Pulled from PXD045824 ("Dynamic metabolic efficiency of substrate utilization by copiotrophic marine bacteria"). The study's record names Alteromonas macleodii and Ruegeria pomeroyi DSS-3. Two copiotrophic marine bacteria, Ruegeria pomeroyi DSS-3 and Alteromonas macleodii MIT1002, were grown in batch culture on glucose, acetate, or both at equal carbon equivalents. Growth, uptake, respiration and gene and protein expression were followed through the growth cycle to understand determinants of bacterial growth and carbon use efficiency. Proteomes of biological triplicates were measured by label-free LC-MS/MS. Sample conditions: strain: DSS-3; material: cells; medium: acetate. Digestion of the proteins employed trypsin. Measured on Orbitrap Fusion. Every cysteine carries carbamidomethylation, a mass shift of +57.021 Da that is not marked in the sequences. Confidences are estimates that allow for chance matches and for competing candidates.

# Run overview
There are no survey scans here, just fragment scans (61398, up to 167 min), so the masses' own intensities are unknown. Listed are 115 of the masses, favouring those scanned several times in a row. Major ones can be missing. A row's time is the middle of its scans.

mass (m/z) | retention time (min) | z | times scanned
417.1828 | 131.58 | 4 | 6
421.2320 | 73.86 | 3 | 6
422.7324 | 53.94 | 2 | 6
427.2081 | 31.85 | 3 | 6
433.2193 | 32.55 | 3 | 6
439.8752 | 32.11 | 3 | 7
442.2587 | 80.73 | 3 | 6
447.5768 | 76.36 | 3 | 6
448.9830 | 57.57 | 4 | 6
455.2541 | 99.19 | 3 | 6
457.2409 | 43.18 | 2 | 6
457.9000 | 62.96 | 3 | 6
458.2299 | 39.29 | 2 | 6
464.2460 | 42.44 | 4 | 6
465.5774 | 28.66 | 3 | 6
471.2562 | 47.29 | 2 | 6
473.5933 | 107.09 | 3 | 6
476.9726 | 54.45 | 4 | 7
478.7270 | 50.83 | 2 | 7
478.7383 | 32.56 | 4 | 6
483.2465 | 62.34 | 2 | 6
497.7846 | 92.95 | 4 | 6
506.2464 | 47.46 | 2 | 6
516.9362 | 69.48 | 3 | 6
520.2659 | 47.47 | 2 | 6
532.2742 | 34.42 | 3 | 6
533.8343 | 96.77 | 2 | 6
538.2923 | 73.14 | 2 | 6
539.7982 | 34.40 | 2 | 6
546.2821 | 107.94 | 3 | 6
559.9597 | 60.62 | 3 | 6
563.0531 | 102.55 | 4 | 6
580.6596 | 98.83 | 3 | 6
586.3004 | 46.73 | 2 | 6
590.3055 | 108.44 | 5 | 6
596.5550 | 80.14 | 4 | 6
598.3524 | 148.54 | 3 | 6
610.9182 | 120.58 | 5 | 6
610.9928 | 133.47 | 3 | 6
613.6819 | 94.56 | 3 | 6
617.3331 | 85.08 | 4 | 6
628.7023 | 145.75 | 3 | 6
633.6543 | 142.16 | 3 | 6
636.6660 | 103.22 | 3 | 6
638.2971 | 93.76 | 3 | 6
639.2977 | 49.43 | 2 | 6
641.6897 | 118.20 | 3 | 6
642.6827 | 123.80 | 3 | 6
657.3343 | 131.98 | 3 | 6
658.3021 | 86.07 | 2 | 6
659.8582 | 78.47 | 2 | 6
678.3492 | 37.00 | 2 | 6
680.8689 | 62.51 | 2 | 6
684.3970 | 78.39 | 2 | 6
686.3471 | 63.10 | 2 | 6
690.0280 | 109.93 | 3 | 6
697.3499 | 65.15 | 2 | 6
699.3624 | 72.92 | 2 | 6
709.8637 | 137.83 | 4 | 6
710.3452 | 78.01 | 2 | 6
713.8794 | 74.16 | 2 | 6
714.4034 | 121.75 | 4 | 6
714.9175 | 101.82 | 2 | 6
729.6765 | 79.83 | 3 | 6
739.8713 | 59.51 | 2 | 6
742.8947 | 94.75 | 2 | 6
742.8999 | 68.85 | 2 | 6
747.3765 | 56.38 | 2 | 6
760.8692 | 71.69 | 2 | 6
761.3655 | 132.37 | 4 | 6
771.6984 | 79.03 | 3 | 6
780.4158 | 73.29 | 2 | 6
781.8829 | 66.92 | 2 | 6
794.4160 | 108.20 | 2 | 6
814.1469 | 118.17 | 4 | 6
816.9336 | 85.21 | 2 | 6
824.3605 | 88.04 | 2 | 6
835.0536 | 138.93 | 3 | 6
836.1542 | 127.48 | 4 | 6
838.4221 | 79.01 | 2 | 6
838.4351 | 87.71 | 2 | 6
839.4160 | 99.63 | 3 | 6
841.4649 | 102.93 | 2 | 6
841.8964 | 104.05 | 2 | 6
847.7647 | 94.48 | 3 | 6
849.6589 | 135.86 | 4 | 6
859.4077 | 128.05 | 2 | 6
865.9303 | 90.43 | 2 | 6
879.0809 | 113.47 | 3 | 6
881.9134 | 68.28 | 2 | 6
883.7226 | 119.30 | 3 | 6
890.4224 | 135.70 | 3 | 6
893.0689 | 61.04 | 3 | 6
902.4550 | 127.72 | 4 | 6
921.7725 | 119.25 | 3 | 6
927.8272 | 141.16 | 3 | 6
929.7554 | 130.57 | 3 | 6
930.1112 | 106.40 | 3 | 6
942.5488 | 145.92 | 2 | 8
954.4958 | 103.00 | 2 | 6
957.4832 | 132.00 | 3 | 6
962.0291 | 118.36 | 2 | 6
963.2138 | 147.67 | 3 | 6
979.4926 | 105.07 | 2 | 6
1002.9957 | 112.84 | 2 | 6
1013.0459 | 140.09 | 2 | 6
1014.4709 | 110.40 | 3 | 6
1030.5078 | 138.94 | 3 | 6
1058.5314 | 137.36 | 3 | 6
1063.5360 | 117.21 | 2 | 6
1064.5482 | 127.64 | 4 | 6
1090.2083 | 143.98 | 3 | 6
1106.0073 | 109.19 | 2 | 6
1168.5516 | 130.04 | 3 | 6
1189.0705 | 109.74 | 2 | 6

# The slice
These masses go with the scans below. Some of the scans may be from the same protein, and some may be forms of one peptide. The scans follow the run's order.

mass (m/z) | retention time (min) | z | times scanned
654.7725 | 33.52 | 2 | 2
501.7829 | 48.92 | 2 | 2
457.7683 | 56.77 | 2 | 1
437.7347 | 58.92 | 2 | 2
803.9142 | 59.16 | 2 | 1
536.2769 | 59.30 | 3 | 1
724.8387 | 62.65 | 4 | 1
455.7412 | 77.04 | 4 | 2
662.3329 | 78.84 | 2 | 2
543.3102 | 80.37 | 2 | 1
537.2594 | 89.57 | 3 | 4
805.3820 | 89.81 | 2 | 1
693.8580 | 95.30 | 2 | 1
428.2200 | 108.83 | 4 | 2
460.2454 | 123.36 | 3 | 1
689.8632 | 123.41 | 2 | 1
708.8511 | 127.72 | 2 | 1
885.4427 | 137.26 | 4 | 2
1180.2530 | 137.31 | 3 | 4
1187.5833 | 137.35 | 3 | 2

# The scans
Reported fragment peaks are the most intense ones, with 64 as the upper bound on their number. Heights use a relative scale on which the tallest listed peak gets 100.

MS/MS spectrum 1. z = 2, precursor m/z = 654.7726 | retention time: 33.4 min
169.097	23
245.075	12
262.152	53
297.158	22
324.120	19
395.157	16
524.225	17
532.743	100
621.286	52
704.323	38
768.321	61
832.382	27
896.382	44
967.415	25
Candidate: EDPAQM[Oxidation]TEESR
Chance of being right: 0.99
Alternatives: n/a
Protein: 3-isopropylmalate dehydratase large subunit (leuC, Q5LX06)
Ion assignments: int(PA) 169.097; b2 245.075; y2 262.152; int(PAQ) 297.158; b3-H2O 324.120; b4-H2O 395.157; y9-NH3^2 524.225; y9^2 532.743; y5 621.286; y6-CH4SO 704.323; y6 768.321; y7-CH4SO 832.382; y7 896.382; y8 967.415

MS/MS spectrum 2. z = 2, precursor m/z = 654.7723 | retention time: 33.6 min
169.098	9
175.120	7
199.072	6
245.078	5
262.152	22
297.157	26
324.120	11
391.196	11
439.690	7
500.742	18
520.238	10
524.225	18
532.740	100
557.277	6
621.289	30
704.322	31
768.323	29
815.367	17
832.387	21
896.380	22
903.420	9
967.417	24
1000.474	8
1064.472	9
Same precursor as scan 1 and at about the same time. Shared peaks include that scan's b2, y2, y5, y6, y7, y8 and y9^2.
Candidate: EDPAQM[Oxidation]TEESR
Chance of being right: 0.99
Alternatives: n/a
Protein: 3-isopropylmalate dehydratase large subunit (leuC, Q5LX06)
Ion assignments: int(PA) 169.098; y1 175.120; b2 245.078; y2 262.152; int(PAQ) 297.157; b3-H2O 324.120; y3 391.196; y7-H2O^2 439.690; y9-CH4SO^2 500.742; y4 520.238; y9-NH3^2 524.225; y9^2 532.740; y5 621.289; y6-CH4SO 704.322; y6 768.323; y7-CH4SO 832.387; y7 896.380; y8-CH4SO 903.420; y8 967.417; y9-CH4SO 1000.474; y9 1064.472

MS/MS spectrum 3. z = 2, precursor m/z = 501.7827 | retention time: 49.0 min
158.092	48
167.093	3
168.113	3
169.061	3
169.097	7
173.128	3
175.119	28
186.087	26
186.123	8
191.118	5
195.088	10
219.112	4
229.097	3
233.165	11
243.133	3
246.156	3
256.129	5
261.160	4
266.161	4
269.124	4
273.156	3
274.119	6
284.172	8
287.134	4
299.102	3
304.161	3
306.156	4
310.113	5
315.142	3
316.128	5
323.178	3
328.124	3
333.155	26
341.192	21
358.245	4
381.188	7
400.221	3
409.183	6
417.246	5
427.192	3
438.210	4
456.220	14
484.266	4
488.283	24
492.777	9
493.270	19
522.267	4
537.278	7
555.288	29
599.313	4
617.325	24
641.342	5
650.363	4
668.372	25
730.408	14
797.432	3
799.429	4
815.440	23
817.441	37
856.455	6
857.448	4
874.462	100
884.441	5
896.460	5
Candidate: KGSLEALER
Chance of being right: 0.99
Alternatives: n/a
Protein: Uncharacterized protein (SPO1281, Q5LTX9)
Ion assignments: y1-NH3 158.092; b2-H2O 168.113; b2-NH3 169.097; y1 175.119; b2 186.123; int(LE) 243.133; b3-NH3 256.129; b3 273.156; y2-NH3 287.134; y2 304.161; y3-NH3 400.221; y3 417.246; y4 488.283; prec-H2O^2 492.777; prec-NH3^2 493.270; y5-H2O 599.313; y5 617.325; y6 730.408; y7-H2O 799.429; y7 817.441; y8-H2O 856.455; y8 874.462
Looks chimeric with: NAFIVDGHK (2+, m/z 500.76): b2 186.087; y2 284.172; b3 333.155; y3 341.192; y4 456.220; y5 555.288; y6 668.372; y7 815.440

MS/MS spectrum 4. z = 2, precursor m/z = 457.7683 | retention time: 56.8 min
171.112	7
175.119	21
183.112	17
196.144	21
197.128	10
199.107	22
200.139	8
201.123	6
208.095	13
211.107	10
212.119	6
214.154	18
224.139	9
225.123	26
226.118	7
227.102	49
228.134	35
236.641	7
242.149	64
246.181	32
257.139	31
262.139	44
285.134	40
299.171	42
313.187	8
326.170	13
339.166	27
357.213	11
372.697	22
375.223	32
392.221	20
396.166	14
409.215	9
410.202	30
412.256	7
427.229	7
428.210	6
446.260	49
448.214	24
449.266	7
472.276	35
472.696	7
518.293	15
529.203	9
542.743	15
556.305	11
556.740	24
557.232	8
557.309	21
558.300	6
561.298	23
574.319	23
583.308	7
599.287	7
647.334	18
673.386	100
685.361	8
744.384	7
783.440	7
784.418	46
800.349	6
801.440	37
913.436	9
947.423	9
Candidate: IQVQALDK
Chance of being right: 0.99
Alternatives: n/a
Protein: 3-isopropylmalate dehydratase large subunit (leuC, Q5LX06)
Ion assignments: a2 214.154; b2-H2O 224.139; b2-NH3 225.123; b2 242.149; y2 262.139; int(VQA) 299.171; int(QAL) 313.187; y3-H2O 357.213; y3 375.223; y7-H2O^2 392.221; int(VQAL) 412.256; int(QVQA) 427.229; int(QALD) 428.210; y4 446.260; y5-H2O 556.305; y5 574.319; y6 673.386; y7-H2O 783.440; y7-NH3 784.418; y7 801.440

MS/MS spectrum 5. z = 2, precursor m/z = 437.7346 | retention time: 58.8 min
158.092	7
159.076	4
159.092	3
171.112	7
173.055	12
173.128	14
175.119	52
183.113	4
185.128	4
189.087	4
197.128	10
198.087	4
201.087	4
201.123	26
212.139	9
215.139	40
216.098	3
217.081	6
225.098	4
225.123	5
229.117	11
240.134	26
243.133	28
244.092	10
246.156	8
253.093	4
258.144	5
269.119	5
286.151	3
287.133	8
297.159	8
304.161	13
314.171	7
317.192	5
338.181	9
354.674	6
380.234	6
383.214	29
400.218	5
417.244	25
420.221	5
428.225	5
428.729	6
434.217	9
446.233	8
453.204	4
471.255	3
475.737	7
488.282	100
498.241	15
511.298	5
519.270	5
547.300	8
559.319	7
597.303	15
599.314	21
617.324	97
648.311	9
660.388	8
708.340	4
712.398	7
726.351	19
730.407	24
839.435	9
Relative to scan 3, the neutral mass is about 128.10 Da lighter. Shared peaks include scan 3's y1, y2, y3, y4, y5 and y6.
Candidate: GSLEALER
Chance of being right: 0.99
Alternatives: n/a
Protein: Uncharacterized protein (SPO1281, Q5LTX9)
Ion assignments: y1-NH3 158.092; int(SL-CO) 173.128; y1 175.119; int(SL-H2O) 183.113; int(AL) 185.128; int(EA) 201.087; int(SL) 201.123; int(LE-CO) 215.139; int(LE-H2O) 225.123; b3-H2O 240.134; int(LE) 243.133; b3 258.144; y2-H2O 286.151; y2-NH3 287.133; y2 304.161; int(LEA) 314.171; y3-NH3 400.218; y3 417.244; prec-H2O^2 428.729; y4-NH3 471.255; y4 488.282; y5-H2O 599.314; y5 617.324; y6-H2O 712.398; y6 730.407
Looks chimeric with: GDAVELEVDHAR (3+, m/z 437.55): b2 173.055; b3 244.092; y2 246.156; y3 383.214; y4 498.241; y6 726.351; y7 839.435

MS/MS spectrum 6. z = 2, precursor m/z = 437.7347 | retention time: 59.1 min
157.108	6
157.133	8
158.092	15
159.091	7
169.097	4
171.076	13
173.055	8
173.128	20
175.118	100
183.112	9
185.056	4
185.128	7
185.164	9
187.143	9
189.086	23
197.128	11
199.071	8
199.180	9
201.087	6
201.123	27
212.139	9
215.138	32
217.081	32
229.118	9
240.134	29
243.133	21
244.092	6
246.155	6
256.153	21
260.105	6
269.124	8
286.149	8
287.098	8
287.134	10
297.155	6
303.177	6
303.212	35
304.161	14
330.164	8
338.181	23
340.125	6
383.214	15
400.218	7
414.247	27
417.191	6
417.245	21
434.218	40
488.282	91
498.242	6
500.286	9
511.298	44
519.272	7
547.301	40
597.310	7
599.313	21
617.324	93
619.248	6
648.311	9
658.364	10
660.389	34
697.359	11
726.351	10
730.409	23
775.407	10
Same precursor as scan 5 and at about the same time. Shared peaks include that scan's y1, y2, y3, y4, y5 and y6.
Candidate: GSLEALER
Chance of being right: 0.99
Alternatives: n/a
Protein: Uncharacterized protein (SPO1281, Q5LTX9)
Ion assignments: y1-H2O 157.108; y1-NH3 158.092; y1 175.118; b3-H2O 240.134; y2-H2O 286.149; y2-NH3 287.134; y2 304.161; int(SLE) 330.164; y3-NH3 400.218; y3 417.245; y4 488.282; y5-H2O 599.313; y5 617.324; y6 730.409
Looks chimeric with: GDAVELEVDHAR (3+, m/z 437.55): b2 173.055; b3 244.092; y2 246.155; y3 383.214; y4 498.242; y5 597.310; y6 726.351

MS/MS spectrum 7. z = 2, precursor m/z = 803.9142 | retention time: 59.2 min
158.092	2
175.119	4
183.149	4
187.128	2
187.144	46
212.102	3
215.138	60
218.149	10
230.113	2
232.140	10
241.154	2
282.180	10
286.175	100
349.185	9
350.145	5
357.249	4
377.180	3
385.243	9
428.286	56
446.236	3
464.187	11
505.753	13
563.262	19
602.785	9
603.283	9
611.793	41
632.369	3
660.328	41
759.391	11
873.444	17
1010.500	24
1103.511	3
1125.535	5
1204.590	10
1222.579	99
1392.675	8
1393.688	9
Candidate: TIAVPDHNVPTTEGR
Chance of being right: 0.99
Alternatives: n/a
Protein: 3-isopropylmalate dehydratase large subunit (leuC, Q5LX06)
Ion assignments: y1-NH3 158.092; y1 175.119; a2 187.144; b2 215.138; y2 232.140; b3 286.175; int(PDH) 350.145; a4 357.249; b4 385.243; int(PDHN) 464.187; y9^2 505.753; y10^2 563.262; y11-H2O^2 602.785; y11-NH3^2 603.283; y11^2 611.793; y6 660.328; y7 759.391; y8 873.444; y9 1010.500; y10 1125.535; y11 1222.579; y13 1392.675; y13 isotope 1393.688

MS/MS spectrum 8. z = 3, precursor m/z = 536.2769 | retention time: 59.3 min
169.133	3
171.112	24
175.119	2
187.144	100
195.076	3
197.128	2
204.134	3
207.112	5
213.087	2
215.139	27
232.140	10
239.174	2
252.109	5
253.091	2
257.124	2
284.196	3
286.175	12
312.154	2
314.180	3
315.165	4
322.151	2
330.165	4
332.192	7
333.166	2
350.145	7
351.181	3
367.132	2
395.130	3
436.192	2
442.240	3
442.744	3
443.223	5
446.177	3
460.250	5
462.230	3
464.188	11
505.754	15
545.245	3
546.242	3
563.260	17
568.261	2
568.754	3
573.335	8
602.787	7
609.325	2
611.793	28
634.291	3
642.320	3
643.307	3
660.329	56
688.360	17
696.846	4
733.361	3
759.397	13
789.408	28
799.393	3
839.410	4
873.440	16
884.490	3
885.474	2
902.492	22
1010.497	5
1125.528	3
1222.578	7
Same neutral mass as scan 7, at another charge and at about the same time. The peaks in common include that scan's y6, y7, y8, y9, y9^2, y10, y11 and y11^2.
Candidate: TIAVPDHNVPTTEGR
Chance of being right: 0.99
Alternatives: n/a
Protein: 3-isopropylmalate dehydratase large subunit (leuC, Q5LX06)
Ion assignments: y1 175.119; a2 187.144; b2-H2O 197.128; int(PD) 213.087; b2 215.139; y2 232.140; int(HN) 252.109; int(DH) 253.091; b3 286.175; int(VPD) 312.154; int(PDH) 350.145; int(DHN) 367.132; y4 462.230; int(PDHN) 464.188; y9^2 505.754; int(PDHNV) 563.260; y11-H2O^2 602.787; y11^2 611.793; y6-H2O 642.320; y6-NH3 643.307; y6 660.329; y13^2 696.846; y7 759.397; y8 873.440; y9 1010.497; y10 1125.528; y11 1222.578
Looks chimeric with: AVLTDIQQGK (2+, m/z 536.80): b2 171.112; y2 204.134; b3 284.196; y3 332.192; y4 460.250; y5 573.335; y6 688.360; y7 789.408; y8 902.492

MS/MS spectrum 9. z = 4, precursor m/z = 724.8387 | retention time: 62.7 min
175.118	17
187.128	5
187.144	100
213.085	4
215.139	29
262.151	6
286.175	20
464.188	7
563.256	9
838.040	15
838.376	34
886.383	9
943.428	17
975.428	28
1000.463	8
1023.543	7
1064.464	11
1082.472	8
Relative to scan 2, the neutral mass is about 1587.80 Da heavier. Shared peaks include scan 2's y1, y2 and y9.
Candidate: TIAVPDHNVPTTEGREDPAQM[Oxidation]TEESR
Chance of being right: 0.90
Alternatives: n/a
Protein: 3-isopropylmalate dehydratase large subunit (leuC, Q5LX06)
Ion assignments: y1 175.118; a2 187.144; int(PD) 213.085; b2 215.139; y2 262.151; b3 286.175; int(PDHN) 464.188; int(PDHNV) 563.256; y22^3 838.040; y22^3 isotope 838.376; y17-CH4SO^2 943.428; y17^2 975.428; y9-CH4SO 1000.463; y9 1064.464

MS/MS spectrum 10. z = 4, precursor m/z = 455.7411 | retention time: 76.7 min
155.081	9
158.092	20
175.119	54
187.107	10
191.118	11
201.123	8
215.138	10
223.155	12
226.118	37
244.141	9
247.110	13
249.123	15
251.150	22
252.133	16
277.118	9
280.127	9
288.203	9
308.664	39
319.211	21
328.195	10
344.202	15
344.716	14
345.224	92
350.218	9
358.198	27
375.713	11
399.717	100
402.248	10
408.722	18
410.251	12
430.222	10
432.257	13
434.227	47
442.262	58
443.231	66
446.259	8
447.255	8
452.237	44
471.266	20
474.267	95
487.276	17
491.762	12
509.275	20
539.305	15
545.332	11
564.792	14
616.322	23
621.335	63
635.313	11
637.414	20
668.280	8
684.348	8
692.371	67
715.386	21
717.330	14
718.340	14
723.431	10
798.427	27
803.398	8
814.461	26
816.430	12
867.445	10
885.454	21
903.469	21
Candidate: HLVHEVTSPQAFEGLR
Chance of being right: 0.99
Alternatives: n/a
Protein: 3-isopropylmalate dehydratase large subunit (leuC, Q5LX06)
Ion assignments: y1-NH3 158.092; y1 175.119; int(VT) 201.123; a2 223.155; int(PQ) 226.118; b4^2 244.141; int(FE-CO) 249.123; b2 251.150; int(FE) 277.118; y2 288.203; b5^2 308.664; y3-NH3 328.195; y3 345.224; b3 350.218; b6^2 358.198; b7-H2O^2 399.717; b7^2 408.722; b8-H2O^2 443.231; b8^2 452.237; y4 474.267; b4 487.276; b9-H2O^2 491.762; b10^2 564.792; b5 616.322; y5 621.335; y6 692.371; b6 715.386; b7-H2O 798.427; y7-NH3 803.398; b7 816.430; b8-H2O 885.454; b8 903.469

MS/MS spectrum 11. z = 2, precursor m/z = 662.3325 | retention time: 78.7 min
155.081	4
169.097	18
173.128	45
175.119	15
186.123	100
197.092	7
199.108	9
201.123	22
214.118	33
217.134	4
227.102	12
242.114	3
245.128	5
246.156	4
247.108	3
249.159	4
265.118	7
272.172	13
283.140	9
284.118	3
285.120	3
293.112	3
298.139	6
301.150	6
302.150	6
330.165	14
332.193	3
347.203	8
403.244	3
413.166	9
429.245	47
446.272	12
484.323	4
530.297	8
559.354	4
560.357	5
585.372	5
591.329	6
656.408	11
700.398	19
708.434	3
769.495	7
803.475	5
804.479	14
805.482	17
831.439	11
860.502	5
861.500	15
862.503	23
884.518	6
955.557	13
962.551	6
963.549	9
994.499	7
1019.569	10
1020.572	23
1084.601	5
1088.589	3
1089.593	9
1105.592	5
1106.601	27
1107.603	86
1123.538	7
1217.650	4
Candidate: SIEYMGLTPGQK
Chance of being right: 0.99
Alternatives: n/a
Protein: 3-isopropylmalate dehydratase large subunit (leuC, Q5LX06)
Ion assignments: a2 173.128; b2 201.123; int(PGQ) 283.140; int(MGL) 302.150; b3 330.165; y3 332.193; y4 429.245; y5 530.297; y7 700.398; y8 831.439; y9 994.499; y10 1123.538

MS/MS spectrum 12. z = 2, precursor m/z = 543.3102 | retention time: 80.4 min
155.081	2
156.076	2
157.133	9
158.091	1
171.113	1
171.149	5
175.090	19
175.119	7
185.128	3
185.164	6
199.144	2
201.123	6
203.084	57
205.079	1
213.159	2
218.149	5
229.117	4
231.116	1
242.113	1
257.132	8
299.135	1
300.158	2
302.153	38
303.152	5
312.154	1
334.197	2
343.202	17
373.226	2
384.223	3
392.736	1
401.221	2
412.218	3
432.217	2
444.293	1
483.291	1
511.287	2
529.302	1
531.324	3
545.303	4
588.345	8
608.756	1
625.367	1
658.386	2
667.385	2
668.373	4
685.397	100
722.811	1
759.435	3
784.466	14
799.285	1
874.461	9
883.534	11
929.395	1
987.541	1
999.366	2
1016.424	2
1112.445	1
Candidate: AMVVPGSGLVR
Chance of being right: 0.99
Alternatives: n/a
Protein: 3-isopropylmalate dehydratase large subunit (leuC, Q5LX06)
Ion assignments: int(PG) 155.081; y1-NH3 158.091; int(GL) 171.113; int(VV-CO) 171.149; a2 175.090; y1 175.119; int(LV-CO) 185.164; int(VV) 199.144; b2 203.084; int(LV) 213.159; int(MV) 231.116; int(PGS) 242.113; int(PGSG) 299.135; b3 302.153; y7-H2O^2 334.197; y7^2 343.202; a4 373.226; y8-NH3^2 384.223; y8^2 392.736; b4 401.221; int(PGSGL) 412.218; y4 444.293; int(PGSGLV) 511.287; y5 531.324; y6 588.345; y7-H2O 667.385; y7-NH3 668.373; y7 685.397; y8 784.466; y9 883.534

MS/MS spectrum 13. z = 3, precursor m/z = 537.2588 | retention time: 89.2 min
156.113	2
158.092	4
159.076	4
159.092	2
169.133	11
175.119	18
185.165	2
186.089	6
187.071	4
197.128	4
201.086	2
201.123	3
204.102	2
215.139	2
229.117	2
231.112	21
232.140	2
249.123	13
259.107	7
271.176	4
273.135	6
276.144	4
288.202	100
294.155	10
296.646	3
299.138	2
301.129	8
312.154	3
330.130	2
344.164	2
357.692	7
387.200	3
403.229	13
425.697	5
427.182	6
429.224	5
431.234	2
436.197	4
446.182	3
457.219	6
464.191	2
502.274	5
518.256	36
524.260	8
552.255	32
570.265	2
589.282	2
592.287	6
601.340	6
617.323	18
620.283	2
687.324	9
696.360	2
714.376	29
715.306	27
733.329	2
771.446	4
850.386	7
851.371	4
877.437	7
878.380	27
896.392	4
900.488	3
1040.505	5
Candidate: EFGVHYYPVDDIR
Chance of being right: 0.99
Alternatives: n/a
Protein: 3-isopropylmalate dehydratase large subunit (leuC, Q5LX06)
Ion assignments: y1-NH3 158.092; int(PV-CO) 169.133; y1 175.119; int(PV) 197.128; int(DI-CO) 201.123; int(DI) 229.117; a2 249.123; b2-H2O 259.107; y2-NH3 271.176; int(HY-CO) 273.135; y2 288.202; int(GVH) 294.155; int(HY) 301.129; int(PVD) 312.154; int(VDD) 330.130; y6^2 357.692; y3 403.229; int(PVDD) 427.182; int(GVHY) 457.219; int(HYY) 464.191; y4 518.256; b5-H2O 552.255; b5 570.265; y9^2 589.282; y5 617.323; y6-H2O 696.360; y6 714.376; b6 733.329; y7 877.437; b7-H2O 878.380; b7 896.392; y8 1040.505

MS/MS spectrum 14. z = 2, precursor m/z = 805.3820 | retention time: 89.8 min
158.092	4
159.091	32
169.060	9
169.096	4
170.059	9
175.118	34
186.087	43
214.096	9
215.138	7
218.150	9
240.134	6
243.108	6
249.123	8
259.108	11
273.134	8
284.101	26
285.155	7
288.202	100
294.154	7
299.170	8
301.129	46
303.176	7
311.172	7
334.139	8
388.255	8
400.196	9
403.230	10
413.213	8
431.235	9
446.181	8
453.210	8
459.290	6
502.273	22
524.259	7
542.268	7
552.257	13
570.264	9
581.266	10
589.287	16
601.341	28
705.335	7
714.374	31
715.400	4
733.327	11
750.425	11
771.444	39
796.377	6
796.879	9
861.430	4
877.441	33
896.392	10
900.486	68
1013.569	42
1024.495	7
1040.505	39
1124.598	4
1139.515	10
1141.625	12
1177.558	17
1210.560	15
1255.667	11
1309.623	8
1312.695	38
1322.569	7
Same neutral mass as scan 13, in a different charge state. The peaks in common include scan 13's b7, y1, y2, y3, y6, y7, y8 and y9^2.
Candidate: EFGVHYYPVDDIR
Chance of being right: 0.99
Alternatives: n/a
Protein: 3-isopropylmalate dehydratase large subunit (leuC, Q5LX06)
Ion assignments: y1-NH3 158.092; y1 175.118; a2 249.123; b2-H2O 259.108; y2 288.202; int(GVH) 294.154; b3 334.139; int(VHY) 400.196; y3 403.230; a5 542.268; b5-H2O 552.257; b5 570.264; y9^2 589.287; a6 705.335; y6 714.374; b6 733.327; prec-H2O^2 796.377; prec-NH3^2 796.879; y7 877.441; b7 896.392; y8 1040.505; y9 1177.558; b11 1322.569
Looks chimeric with: GQIGNQIEGIVAQQR (2+, m/z 805.93): b2 186.087; b3 299.170; y2 303.176; y3 431.235; y4 502.273; y5 601.341; y7 771.444; y8 900.486; y9 1013.569; y10 1141.625; y11 1255.667; y12 1312.695

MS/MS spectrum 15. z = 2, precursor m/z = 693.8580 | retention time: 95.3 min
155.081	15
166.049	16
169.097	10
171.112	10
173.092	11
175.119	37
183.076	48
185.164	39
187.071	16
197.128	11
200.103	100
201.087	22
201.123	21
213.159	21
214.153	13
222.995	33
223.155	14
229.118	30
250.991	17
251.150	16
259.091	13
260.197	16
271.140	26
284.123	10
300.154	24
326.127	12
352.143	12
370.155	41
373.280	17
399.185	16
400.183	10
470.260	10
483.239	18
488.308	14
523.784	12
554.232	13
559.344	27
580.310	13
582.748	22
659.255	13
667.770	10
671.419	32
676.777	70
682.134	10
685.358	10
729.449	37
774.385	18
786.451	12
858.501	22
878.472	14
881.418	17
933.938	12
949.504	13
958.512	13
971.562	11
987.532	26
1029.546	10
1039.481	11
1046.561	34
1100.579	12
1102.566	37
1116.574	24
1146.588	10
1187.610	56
Candidate: AQAEEEGIADILK
Chance of being right: 0.99
Alternatives: n/a
Protein: 3-isopropylmalate dehydratase large subunit (leuC, Q5LX06)
Ion assignments: b2-NH3 183.076; b2 200.103; y2 260.197; b3 271.140; int(EGI) 300.154; y3 373.280; b4 400.183; y4 488.308; y5 559.344; y7 729.449; y8 858.501; y9 987.532; y10 1116.574; y11 1187.610

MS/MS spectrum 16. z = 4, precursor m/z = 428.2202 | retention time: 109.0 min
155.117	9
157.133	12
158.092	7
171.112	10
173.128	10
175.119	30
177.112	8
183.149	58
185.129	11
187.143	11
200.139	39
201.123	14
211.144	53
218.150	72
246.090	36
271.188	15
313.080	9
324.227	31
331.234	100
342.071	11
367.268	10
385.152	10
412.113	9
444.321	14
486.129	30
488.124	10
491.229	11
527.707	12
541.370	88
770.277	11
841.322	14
Candidate: unassigned

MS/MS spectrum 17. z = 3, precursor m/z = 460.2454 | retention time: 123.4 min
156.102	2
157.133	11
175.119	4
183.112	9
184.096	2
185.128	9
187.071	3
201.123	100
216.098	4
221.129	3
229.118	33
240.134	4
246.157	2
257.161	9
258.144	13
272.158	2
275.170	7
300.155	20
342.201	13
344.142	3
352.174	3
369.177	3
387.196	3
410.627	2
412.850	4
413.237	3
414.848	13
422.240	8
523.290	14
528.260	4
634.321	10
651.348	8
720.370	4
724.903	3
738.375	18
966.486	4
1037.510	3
Candidate: DLIADISQTFQK
Chance of being right: 0.99
Alternatives: n/a
Protein: FAD assembly factor SdhE (SPO1266, Q5LTZ4)
Ion assignments: int(IA-CO) 157.133; int(IA) 185.128; int(AD) 187.071; a2 201.123; int(SQ) 216.098; b2 229.118; y2-H2O 257.161; y2-NH3 258.144; y2 275.170; int(IAD) 300.155; b3 342.201; b4 413.237; y3 422.240; y4 523.290; b5 528.260; y5-NH3 634.321; y5 651.348; y6-H2O 720.370; y6 738.375; y8 966.486; y9 1037.510

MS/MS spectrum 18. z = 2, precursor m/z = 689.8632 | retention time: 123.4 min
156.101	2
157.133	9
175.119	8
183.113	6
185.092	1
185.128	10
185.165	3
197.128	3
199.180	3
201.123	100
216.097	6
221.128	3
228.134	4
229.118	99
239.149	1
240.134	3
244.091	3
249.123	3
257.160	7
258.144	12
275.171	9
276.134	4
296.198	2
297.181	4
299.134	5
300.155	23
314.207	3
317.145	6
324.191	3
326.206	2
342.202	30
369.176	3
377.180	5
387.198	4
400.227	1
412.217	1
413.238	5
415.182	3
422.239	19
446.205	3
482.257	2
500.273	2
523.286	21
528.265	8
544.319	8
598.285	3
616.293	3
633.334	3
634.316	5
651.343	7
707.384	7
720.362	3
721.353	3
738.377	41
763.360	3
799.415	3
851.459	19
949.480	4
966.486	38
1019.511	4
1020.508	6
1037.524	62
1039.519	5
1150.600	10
Same neutral mass as scan 17, in a different charge state and at about the same time. The peaks in common include that scan's b5, y2, y3, y4, y5, y6, y8 and y9.
Candidate: DLIADISQTFQK
Chance of being right: 0.99
Alternatives: n/a
Protein: FAD assembly factor SdhE (SPO1266, Q5LTZ4)
Ion assignments: int(IA-CO) 157.133; int(IA) 185.128; a2 201.123; int(SQ) 216.097; int(TF-CO) 221.128; b2 229.118; int(TF) 249.123; y2-H2O 257.160; y2-NH3 258.144; y2 275.171; int(FQ) 276.134; int(SQT-H2O) 299.134; int(IAD) 300.155; a3 314.207; int(SQT) 317.145; b3-H2O 324.191; b3 342.202; int(QTF) 377.180; b4 413.238; y3 422.239; a5 500.273; y4 523.286; b5 528.265; y5-H2O 633.334; y5-NH3 634.316; y5 651.343; y6-H2O 720.362; y6-NH3 721.353; y6 738.377; y7 851.459; y8 966.486; y9-H2O 1019.511; y9 1037.524; y10 1150.600

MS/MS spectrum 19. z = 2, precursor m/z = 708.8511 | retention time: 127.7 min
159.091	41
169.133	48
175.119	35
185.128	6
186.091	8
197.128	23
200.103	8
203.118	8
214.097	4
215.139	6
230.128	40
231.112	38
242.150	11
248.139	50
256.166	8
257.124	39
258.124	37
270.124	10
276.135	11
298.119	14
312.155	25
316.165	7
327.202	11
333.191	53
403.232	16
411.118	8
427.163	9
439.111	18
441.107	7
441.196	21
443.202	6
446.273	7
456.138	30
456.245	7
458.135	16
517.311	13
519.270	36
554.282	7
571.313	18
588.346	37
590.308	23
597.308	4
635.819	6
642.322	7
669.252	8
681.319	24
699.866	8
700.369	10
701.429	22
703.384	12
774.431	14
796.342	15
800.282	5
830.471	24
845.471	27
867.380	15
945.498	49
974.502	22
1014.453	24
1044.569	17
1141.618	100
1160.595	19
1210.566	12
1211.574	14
Candidate: GAQWEAALAWWK
Chance of being right: 0.90
Alternatives: n/a
Protein: 3-isopropylmalate dehydratase large subunit (leuC, Q5LX06)
Ion assignments: imm. W 159.091; int(AAL) 256.166; b3 257.124; y2-NH3 316.165; int(AALA) 327.202; y2 333.191; b4 443.202; y3 519.270; y4 590.308; y10-H2O^2 635.819; y5 703.384; y6 774.431; y7 845.471; y8 974.502; y9 1160.595

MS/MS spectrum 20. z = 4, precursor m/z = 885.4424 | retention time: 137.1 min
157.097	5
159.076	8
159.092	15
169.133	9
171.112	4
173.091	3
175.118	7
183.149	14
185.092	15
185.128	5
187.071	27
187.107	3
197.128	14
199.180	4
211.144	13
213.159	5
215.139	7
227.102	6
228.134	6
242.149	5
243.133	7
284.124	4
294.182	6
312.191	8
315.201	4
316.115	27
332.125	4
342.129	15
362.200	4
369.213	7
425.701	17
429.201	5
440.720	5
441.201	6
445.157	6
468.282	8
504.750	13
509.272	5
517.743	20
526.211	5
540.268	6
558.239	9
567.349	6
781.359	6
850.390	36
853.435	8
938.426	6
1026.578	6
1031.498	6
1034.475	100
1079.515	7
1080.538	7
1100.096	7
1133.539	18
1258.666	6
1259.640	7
Candidate: GEEIEPVVTWGTSPEDVLPITGVVPSPEDFTGGK
Chance of being right: 0.90
Alternatives: n/a
Protein: 3-isopropylmalate dehydratase large subunit (leuC, Q5LX06)
Ion assignments: int(GV) 157.097; a2 159.076; imm. W 159.092; int(PV-CO) 169.133; y4-NH3^2 173.091; int(LP-CO) 183.149; int(SP) 185.092; b2 187.071; y2-NH3 187.107; int(PV) 197.128; int(LP) 211.144; int(VL) 213.159; int(IT) 215.139; int(EP) 227.102; int(EI) 243.133; int(PIT-H2O) 294.182; int(PIT) 312.191; b3 316.115; int(PED) 342.129; y4 362.200; int(PITG) 369.213; y8^2 425.701; b4 429.201; int(PEDV) 441.201; int(PITGV) 468.282; y5 509.272; y10^2 517.743; int(PSPED) 526.211; b5 558.239; int(PITGVV) 567.349; y8 850.390; b8 853.435; y10 1034.475; y11 1133.539

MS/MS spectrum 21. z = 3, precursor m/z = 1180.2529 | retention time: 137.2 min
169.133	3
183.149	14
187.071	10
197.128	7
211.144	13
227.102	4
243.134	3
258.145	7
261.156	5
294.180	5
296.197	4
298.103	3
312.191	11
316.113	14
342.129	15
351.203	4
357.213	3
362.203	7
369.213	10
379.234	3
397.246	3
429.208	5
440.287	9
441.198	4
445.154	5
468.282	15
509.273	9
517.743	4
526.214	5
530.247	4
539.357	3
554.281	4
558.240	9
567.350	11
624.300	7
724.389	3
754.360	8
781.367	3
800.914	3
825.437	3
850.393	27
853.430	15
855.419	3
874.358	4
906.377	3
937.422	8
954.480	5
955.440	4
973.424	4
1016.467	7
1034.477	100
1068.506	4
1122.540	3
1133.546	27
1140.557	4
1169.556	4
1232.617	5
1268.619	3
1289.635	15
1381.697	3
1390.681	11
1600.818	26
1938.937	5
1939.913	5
Same neutral mass as scan 20, in a different charge state and at about the same time. Shared peaks include that scan's b5, b8, y4, y5, y8, y10, y10^2 and y11.
Candidate: GEEIEPVVTWGTSPEDVLPITGVVPSPEDFTGGK
Chance of being right: 0.98
Alternatives: n/a
Protein: 3-isopropylmalate dehydratase large subunit (leuC, Q5LX06)
Ion assignments: int(PV-CO) 169.133; int(LP-CO) 183.149; b2 187.071; int(PV) 197.128; int(LP) 211.144; int(EP) 227.102; int(EI) 243.134; int(TGV) 258.145; y3 261.156; int(PIT-H2O) 294.180; int(PVV) 296.197; b3-H2O 298.103; int(PIT) 312.191; b3 316.113; int(PED) 342.129; int(TGVV) 357.213; y4 362.203; int(PITG) 369.213; int(PVVT) 397.246; int(PEDV) 441.198; int(PITGV) 468.282; y5 509.273; y10^2 517.743; int(PSPED) 526.214; a5 530.247; int(PEDVL) 554.281; b5 558.240; int(PITGVV) 567.350; y6 624.300; b7 754.360; y16^2 800.914; a8 825.437; y8 850.393; b8 853.430; y9 937.422; b9 954.480; y10-H2O 1016.467; y10 1034.477; b10-H2O 1122.540; y11 1133.546; b10 1140.557; y12 1232.617; y13 1289.635; y14 1390.681; y16 1600.818; b18 1938.937

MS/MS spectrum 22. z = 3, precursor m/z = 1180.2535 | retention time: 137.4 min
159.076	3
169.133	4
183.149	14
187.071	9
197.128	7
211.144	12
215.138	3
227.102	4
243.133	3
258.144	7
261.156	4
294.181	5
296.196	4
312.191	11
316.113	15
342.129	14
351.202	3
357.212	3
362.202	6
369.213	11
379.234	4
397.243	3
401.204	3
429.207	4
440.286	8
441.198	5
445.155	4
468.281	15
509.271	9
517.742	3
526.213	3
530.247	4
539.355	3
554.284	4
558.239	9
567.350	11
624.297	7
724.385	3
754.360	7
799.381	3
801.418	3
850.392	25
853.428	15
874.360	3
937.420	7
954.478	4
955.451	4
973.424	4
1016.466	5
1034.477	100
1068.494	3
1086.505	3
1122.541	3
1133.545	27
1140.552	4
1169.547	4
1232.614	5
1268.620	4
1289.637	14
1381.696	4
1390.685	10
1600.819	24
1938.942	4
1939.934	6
The same precursor as scan 21 and at about the same time. The peaks in common include that scan's y9, y10, y10^2, y11, y12, y13, y14 and y16.
Candidate: GEEIEPVVTWGTSPEDVLPITGVVPSPEDFTGGK
Chance of being right: 0.98
Alternatives: n/a
Protein: 3-isopropylmalate dehydratase large subunit (leuC, Q5LX06)
Ion assignments: a2 159.076; int(PV-CO) 169.133; int(LP-CO) 183.149; b2 187.071; int(PV) 197.128; int(LP) 211.144; int(IT) 215.138; int(EP) 227.102; int(EI) 243.133; int(TGV) 258.144; y3 261.156; int(PIT-H2O) 294.181; int(PVV) 296.196; int(PIT) 312.191; b3 316.113; int(PED) 342.129; int(TGVV) 357.212; y4 362.202; int(PITG) 369.213; int(PVVT) 397.243; int(PEDV) 441.198; int(PITGV) 468.281; y5 509.271; y10^2 517.742; int(PSPED) 526.213; a5 530.247; int(PEDVL) 554.284; b5 558.239; int(PITGVV) 567.350; y6 624.297; b7 754.360; y8 850.392; b8 853.428; y9 937.420; b9 954.478; y10-H2O 1016.466; y10 1034.477; b10-H2O 1122.541; y11 1133.545; b10 1140.552; y12 1232.614; y13 1289.637; y14 1390.685; y16 1600.819; b18 1938.942; b18 isotope 1939.934

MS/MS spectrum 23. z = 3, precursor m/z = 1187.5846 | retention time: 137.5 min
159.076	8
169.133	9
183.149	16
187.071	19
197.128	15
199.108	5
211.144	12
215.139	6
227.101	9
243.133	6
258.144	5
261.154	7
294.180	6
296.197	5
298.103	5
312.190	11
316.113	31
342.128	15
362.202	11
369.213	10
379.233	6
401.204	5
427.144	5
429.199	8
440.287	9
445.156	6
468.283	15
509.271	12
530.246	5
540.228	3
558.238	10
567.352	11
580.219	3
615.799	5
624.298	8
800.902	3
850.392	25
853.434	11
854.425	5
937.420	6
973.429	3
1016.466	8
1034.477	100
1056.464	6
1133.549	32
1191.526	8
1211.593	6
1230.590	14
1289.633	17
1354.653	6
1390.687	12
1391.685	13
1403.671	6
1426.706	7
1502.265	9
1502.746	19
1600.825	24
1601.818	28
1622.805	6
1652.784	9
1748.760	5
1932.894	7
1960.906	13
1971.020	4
Against scan 20, this peptide measures about 21.99 Da heavier. The peaks in common include scan 20's b4, b5, b8, y4, y5, y8, y10 and y11.
Candidate: GEEIEPVVTWGTSPEDVLPITGVVPSPEDFTGGK and a sodium ion in place of a proton (+21.982 Da), position not fixed by the fragments
Chance of being right: 0.90
Alternatives: n/a
Protein: 3-isopropylmalate dehydratase large subunit (leuC, Q5LX06)
Ion assignments: a2 159.076; int(PV-CO) 169.133; int(LP-CO) 183.149; b2 187.071; int(PV) 197.128; int(EP-CO) 199.108; int(LP) 211.144; int(IT) 215.139; int(EP) 227.101; int(EI) 243.133; int(TGV) 258.144; y3 261.154; int(PIT-H2O) 294.180; int(PVV) 296.197; b3-H2O 298.103; int(PIT) 312.190; b3 316.113; int(PED) 342.128; y4 362.202; int(PITG) 369.213; a4 401.204; b4 429.199; int(PITGV) 468.283; y5 509.271; a5 530.246; b5-H2O 540.228; b5 558.238; int(PITGVV) 567.352; y6 624.298; y16^2 800.902; y8 850.392; b8 853.434; y9 937.420; y10-H2O 1016.466; y10 1034.477; y11 1133.549; y13 1289.633; y26^2 1354.653; y14 1390.687; y14 isotope 1391.685; y29^2 1502.265; y16 1600.825; y16 isotope 1601.818; b16 1748.760; b18 1960.906

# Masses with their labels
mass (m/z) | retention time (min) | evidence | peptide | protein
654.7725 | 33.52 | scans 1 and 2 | EDPAQM[Oxidation]TEESR | leuC
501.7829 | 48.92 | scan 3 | KGSLEALER | Uncharacterized protein (Q5LTX9)
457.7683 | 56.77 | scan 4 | IQVQALDK | leuC
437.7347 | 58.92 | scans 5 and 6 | GSLEALER | Uncharacterized protein (Q5LTX9)
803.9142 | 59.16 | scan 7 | TIAVPDHNVPTTEGR | leuC
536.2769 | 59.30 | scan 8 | TIAVPDHNVPTTEGR | leuC
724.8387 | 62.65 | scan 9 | TIAVPDHNVPTTEGREDPAQM[Oxidation]TEESR | leuC
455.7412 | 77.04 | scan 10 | HLVHEVTSPQAFEGLR | leuC
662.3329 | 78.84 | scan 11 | SIEYMGLTPGQK | leuC
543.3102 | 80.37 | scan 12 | AMVVPGSGLVR | leuC
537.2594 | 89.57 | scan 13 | EFGVHYYPVDDIR | leuC
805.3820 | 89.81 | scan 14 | EFGVHYYPVDDIR | leuC
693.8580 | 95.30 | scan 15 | AQAEEEGIADILK | leuC
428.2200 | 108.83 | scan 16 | unknown | -
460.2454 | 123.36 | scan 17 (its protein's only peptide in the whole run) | DLIADISQTFQK | FAD assembly factor SdhE (Q5LTZ4) (rests on one peptide)
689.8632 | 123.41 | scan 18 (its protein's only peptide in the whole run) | DLIADISQTFQK | FAD assembly factor SdhE (Q5LTZ4) (rests on one peptide)
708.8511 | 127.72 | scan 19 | GAQWEAALAWWK | leuC
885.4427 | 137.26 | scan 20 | GEEIEPVVTWGTSPEDVLPITGVVPSPEDFTGGK | leuC
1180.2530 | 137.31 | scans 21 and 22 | GEEIEPVVTWGTSPEDVLPITGVVPSPEDFTGGK | leuC
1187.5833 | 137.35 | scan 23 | GEEIEPVVTWGTSPEDVLPITGVVPSPEDFTGGK and a sodium ion in place of a proton (+21.982 Da), position not fixed by the fragments | leuC

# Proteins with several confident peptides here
- Scans 1, 2, 4, 7, 8, 9, 10, 11, 12, 13, 14, 15, 19, 20, 21, 22 and 23: 11 peptides of 3-isopropylmalate dehydratase large subunit (leuC, Q5LX06). These scans cover residues 31-46, 58-91, 95-107, 255-266, 284-317, 324-335 and 375-398 of its 468 residues.
- Scans 3, 5 and 6: 2 peptides of Uncharacterized protein (SPO1281, Q5LTX9). These scans cover residues 91-99 of its 103 residues.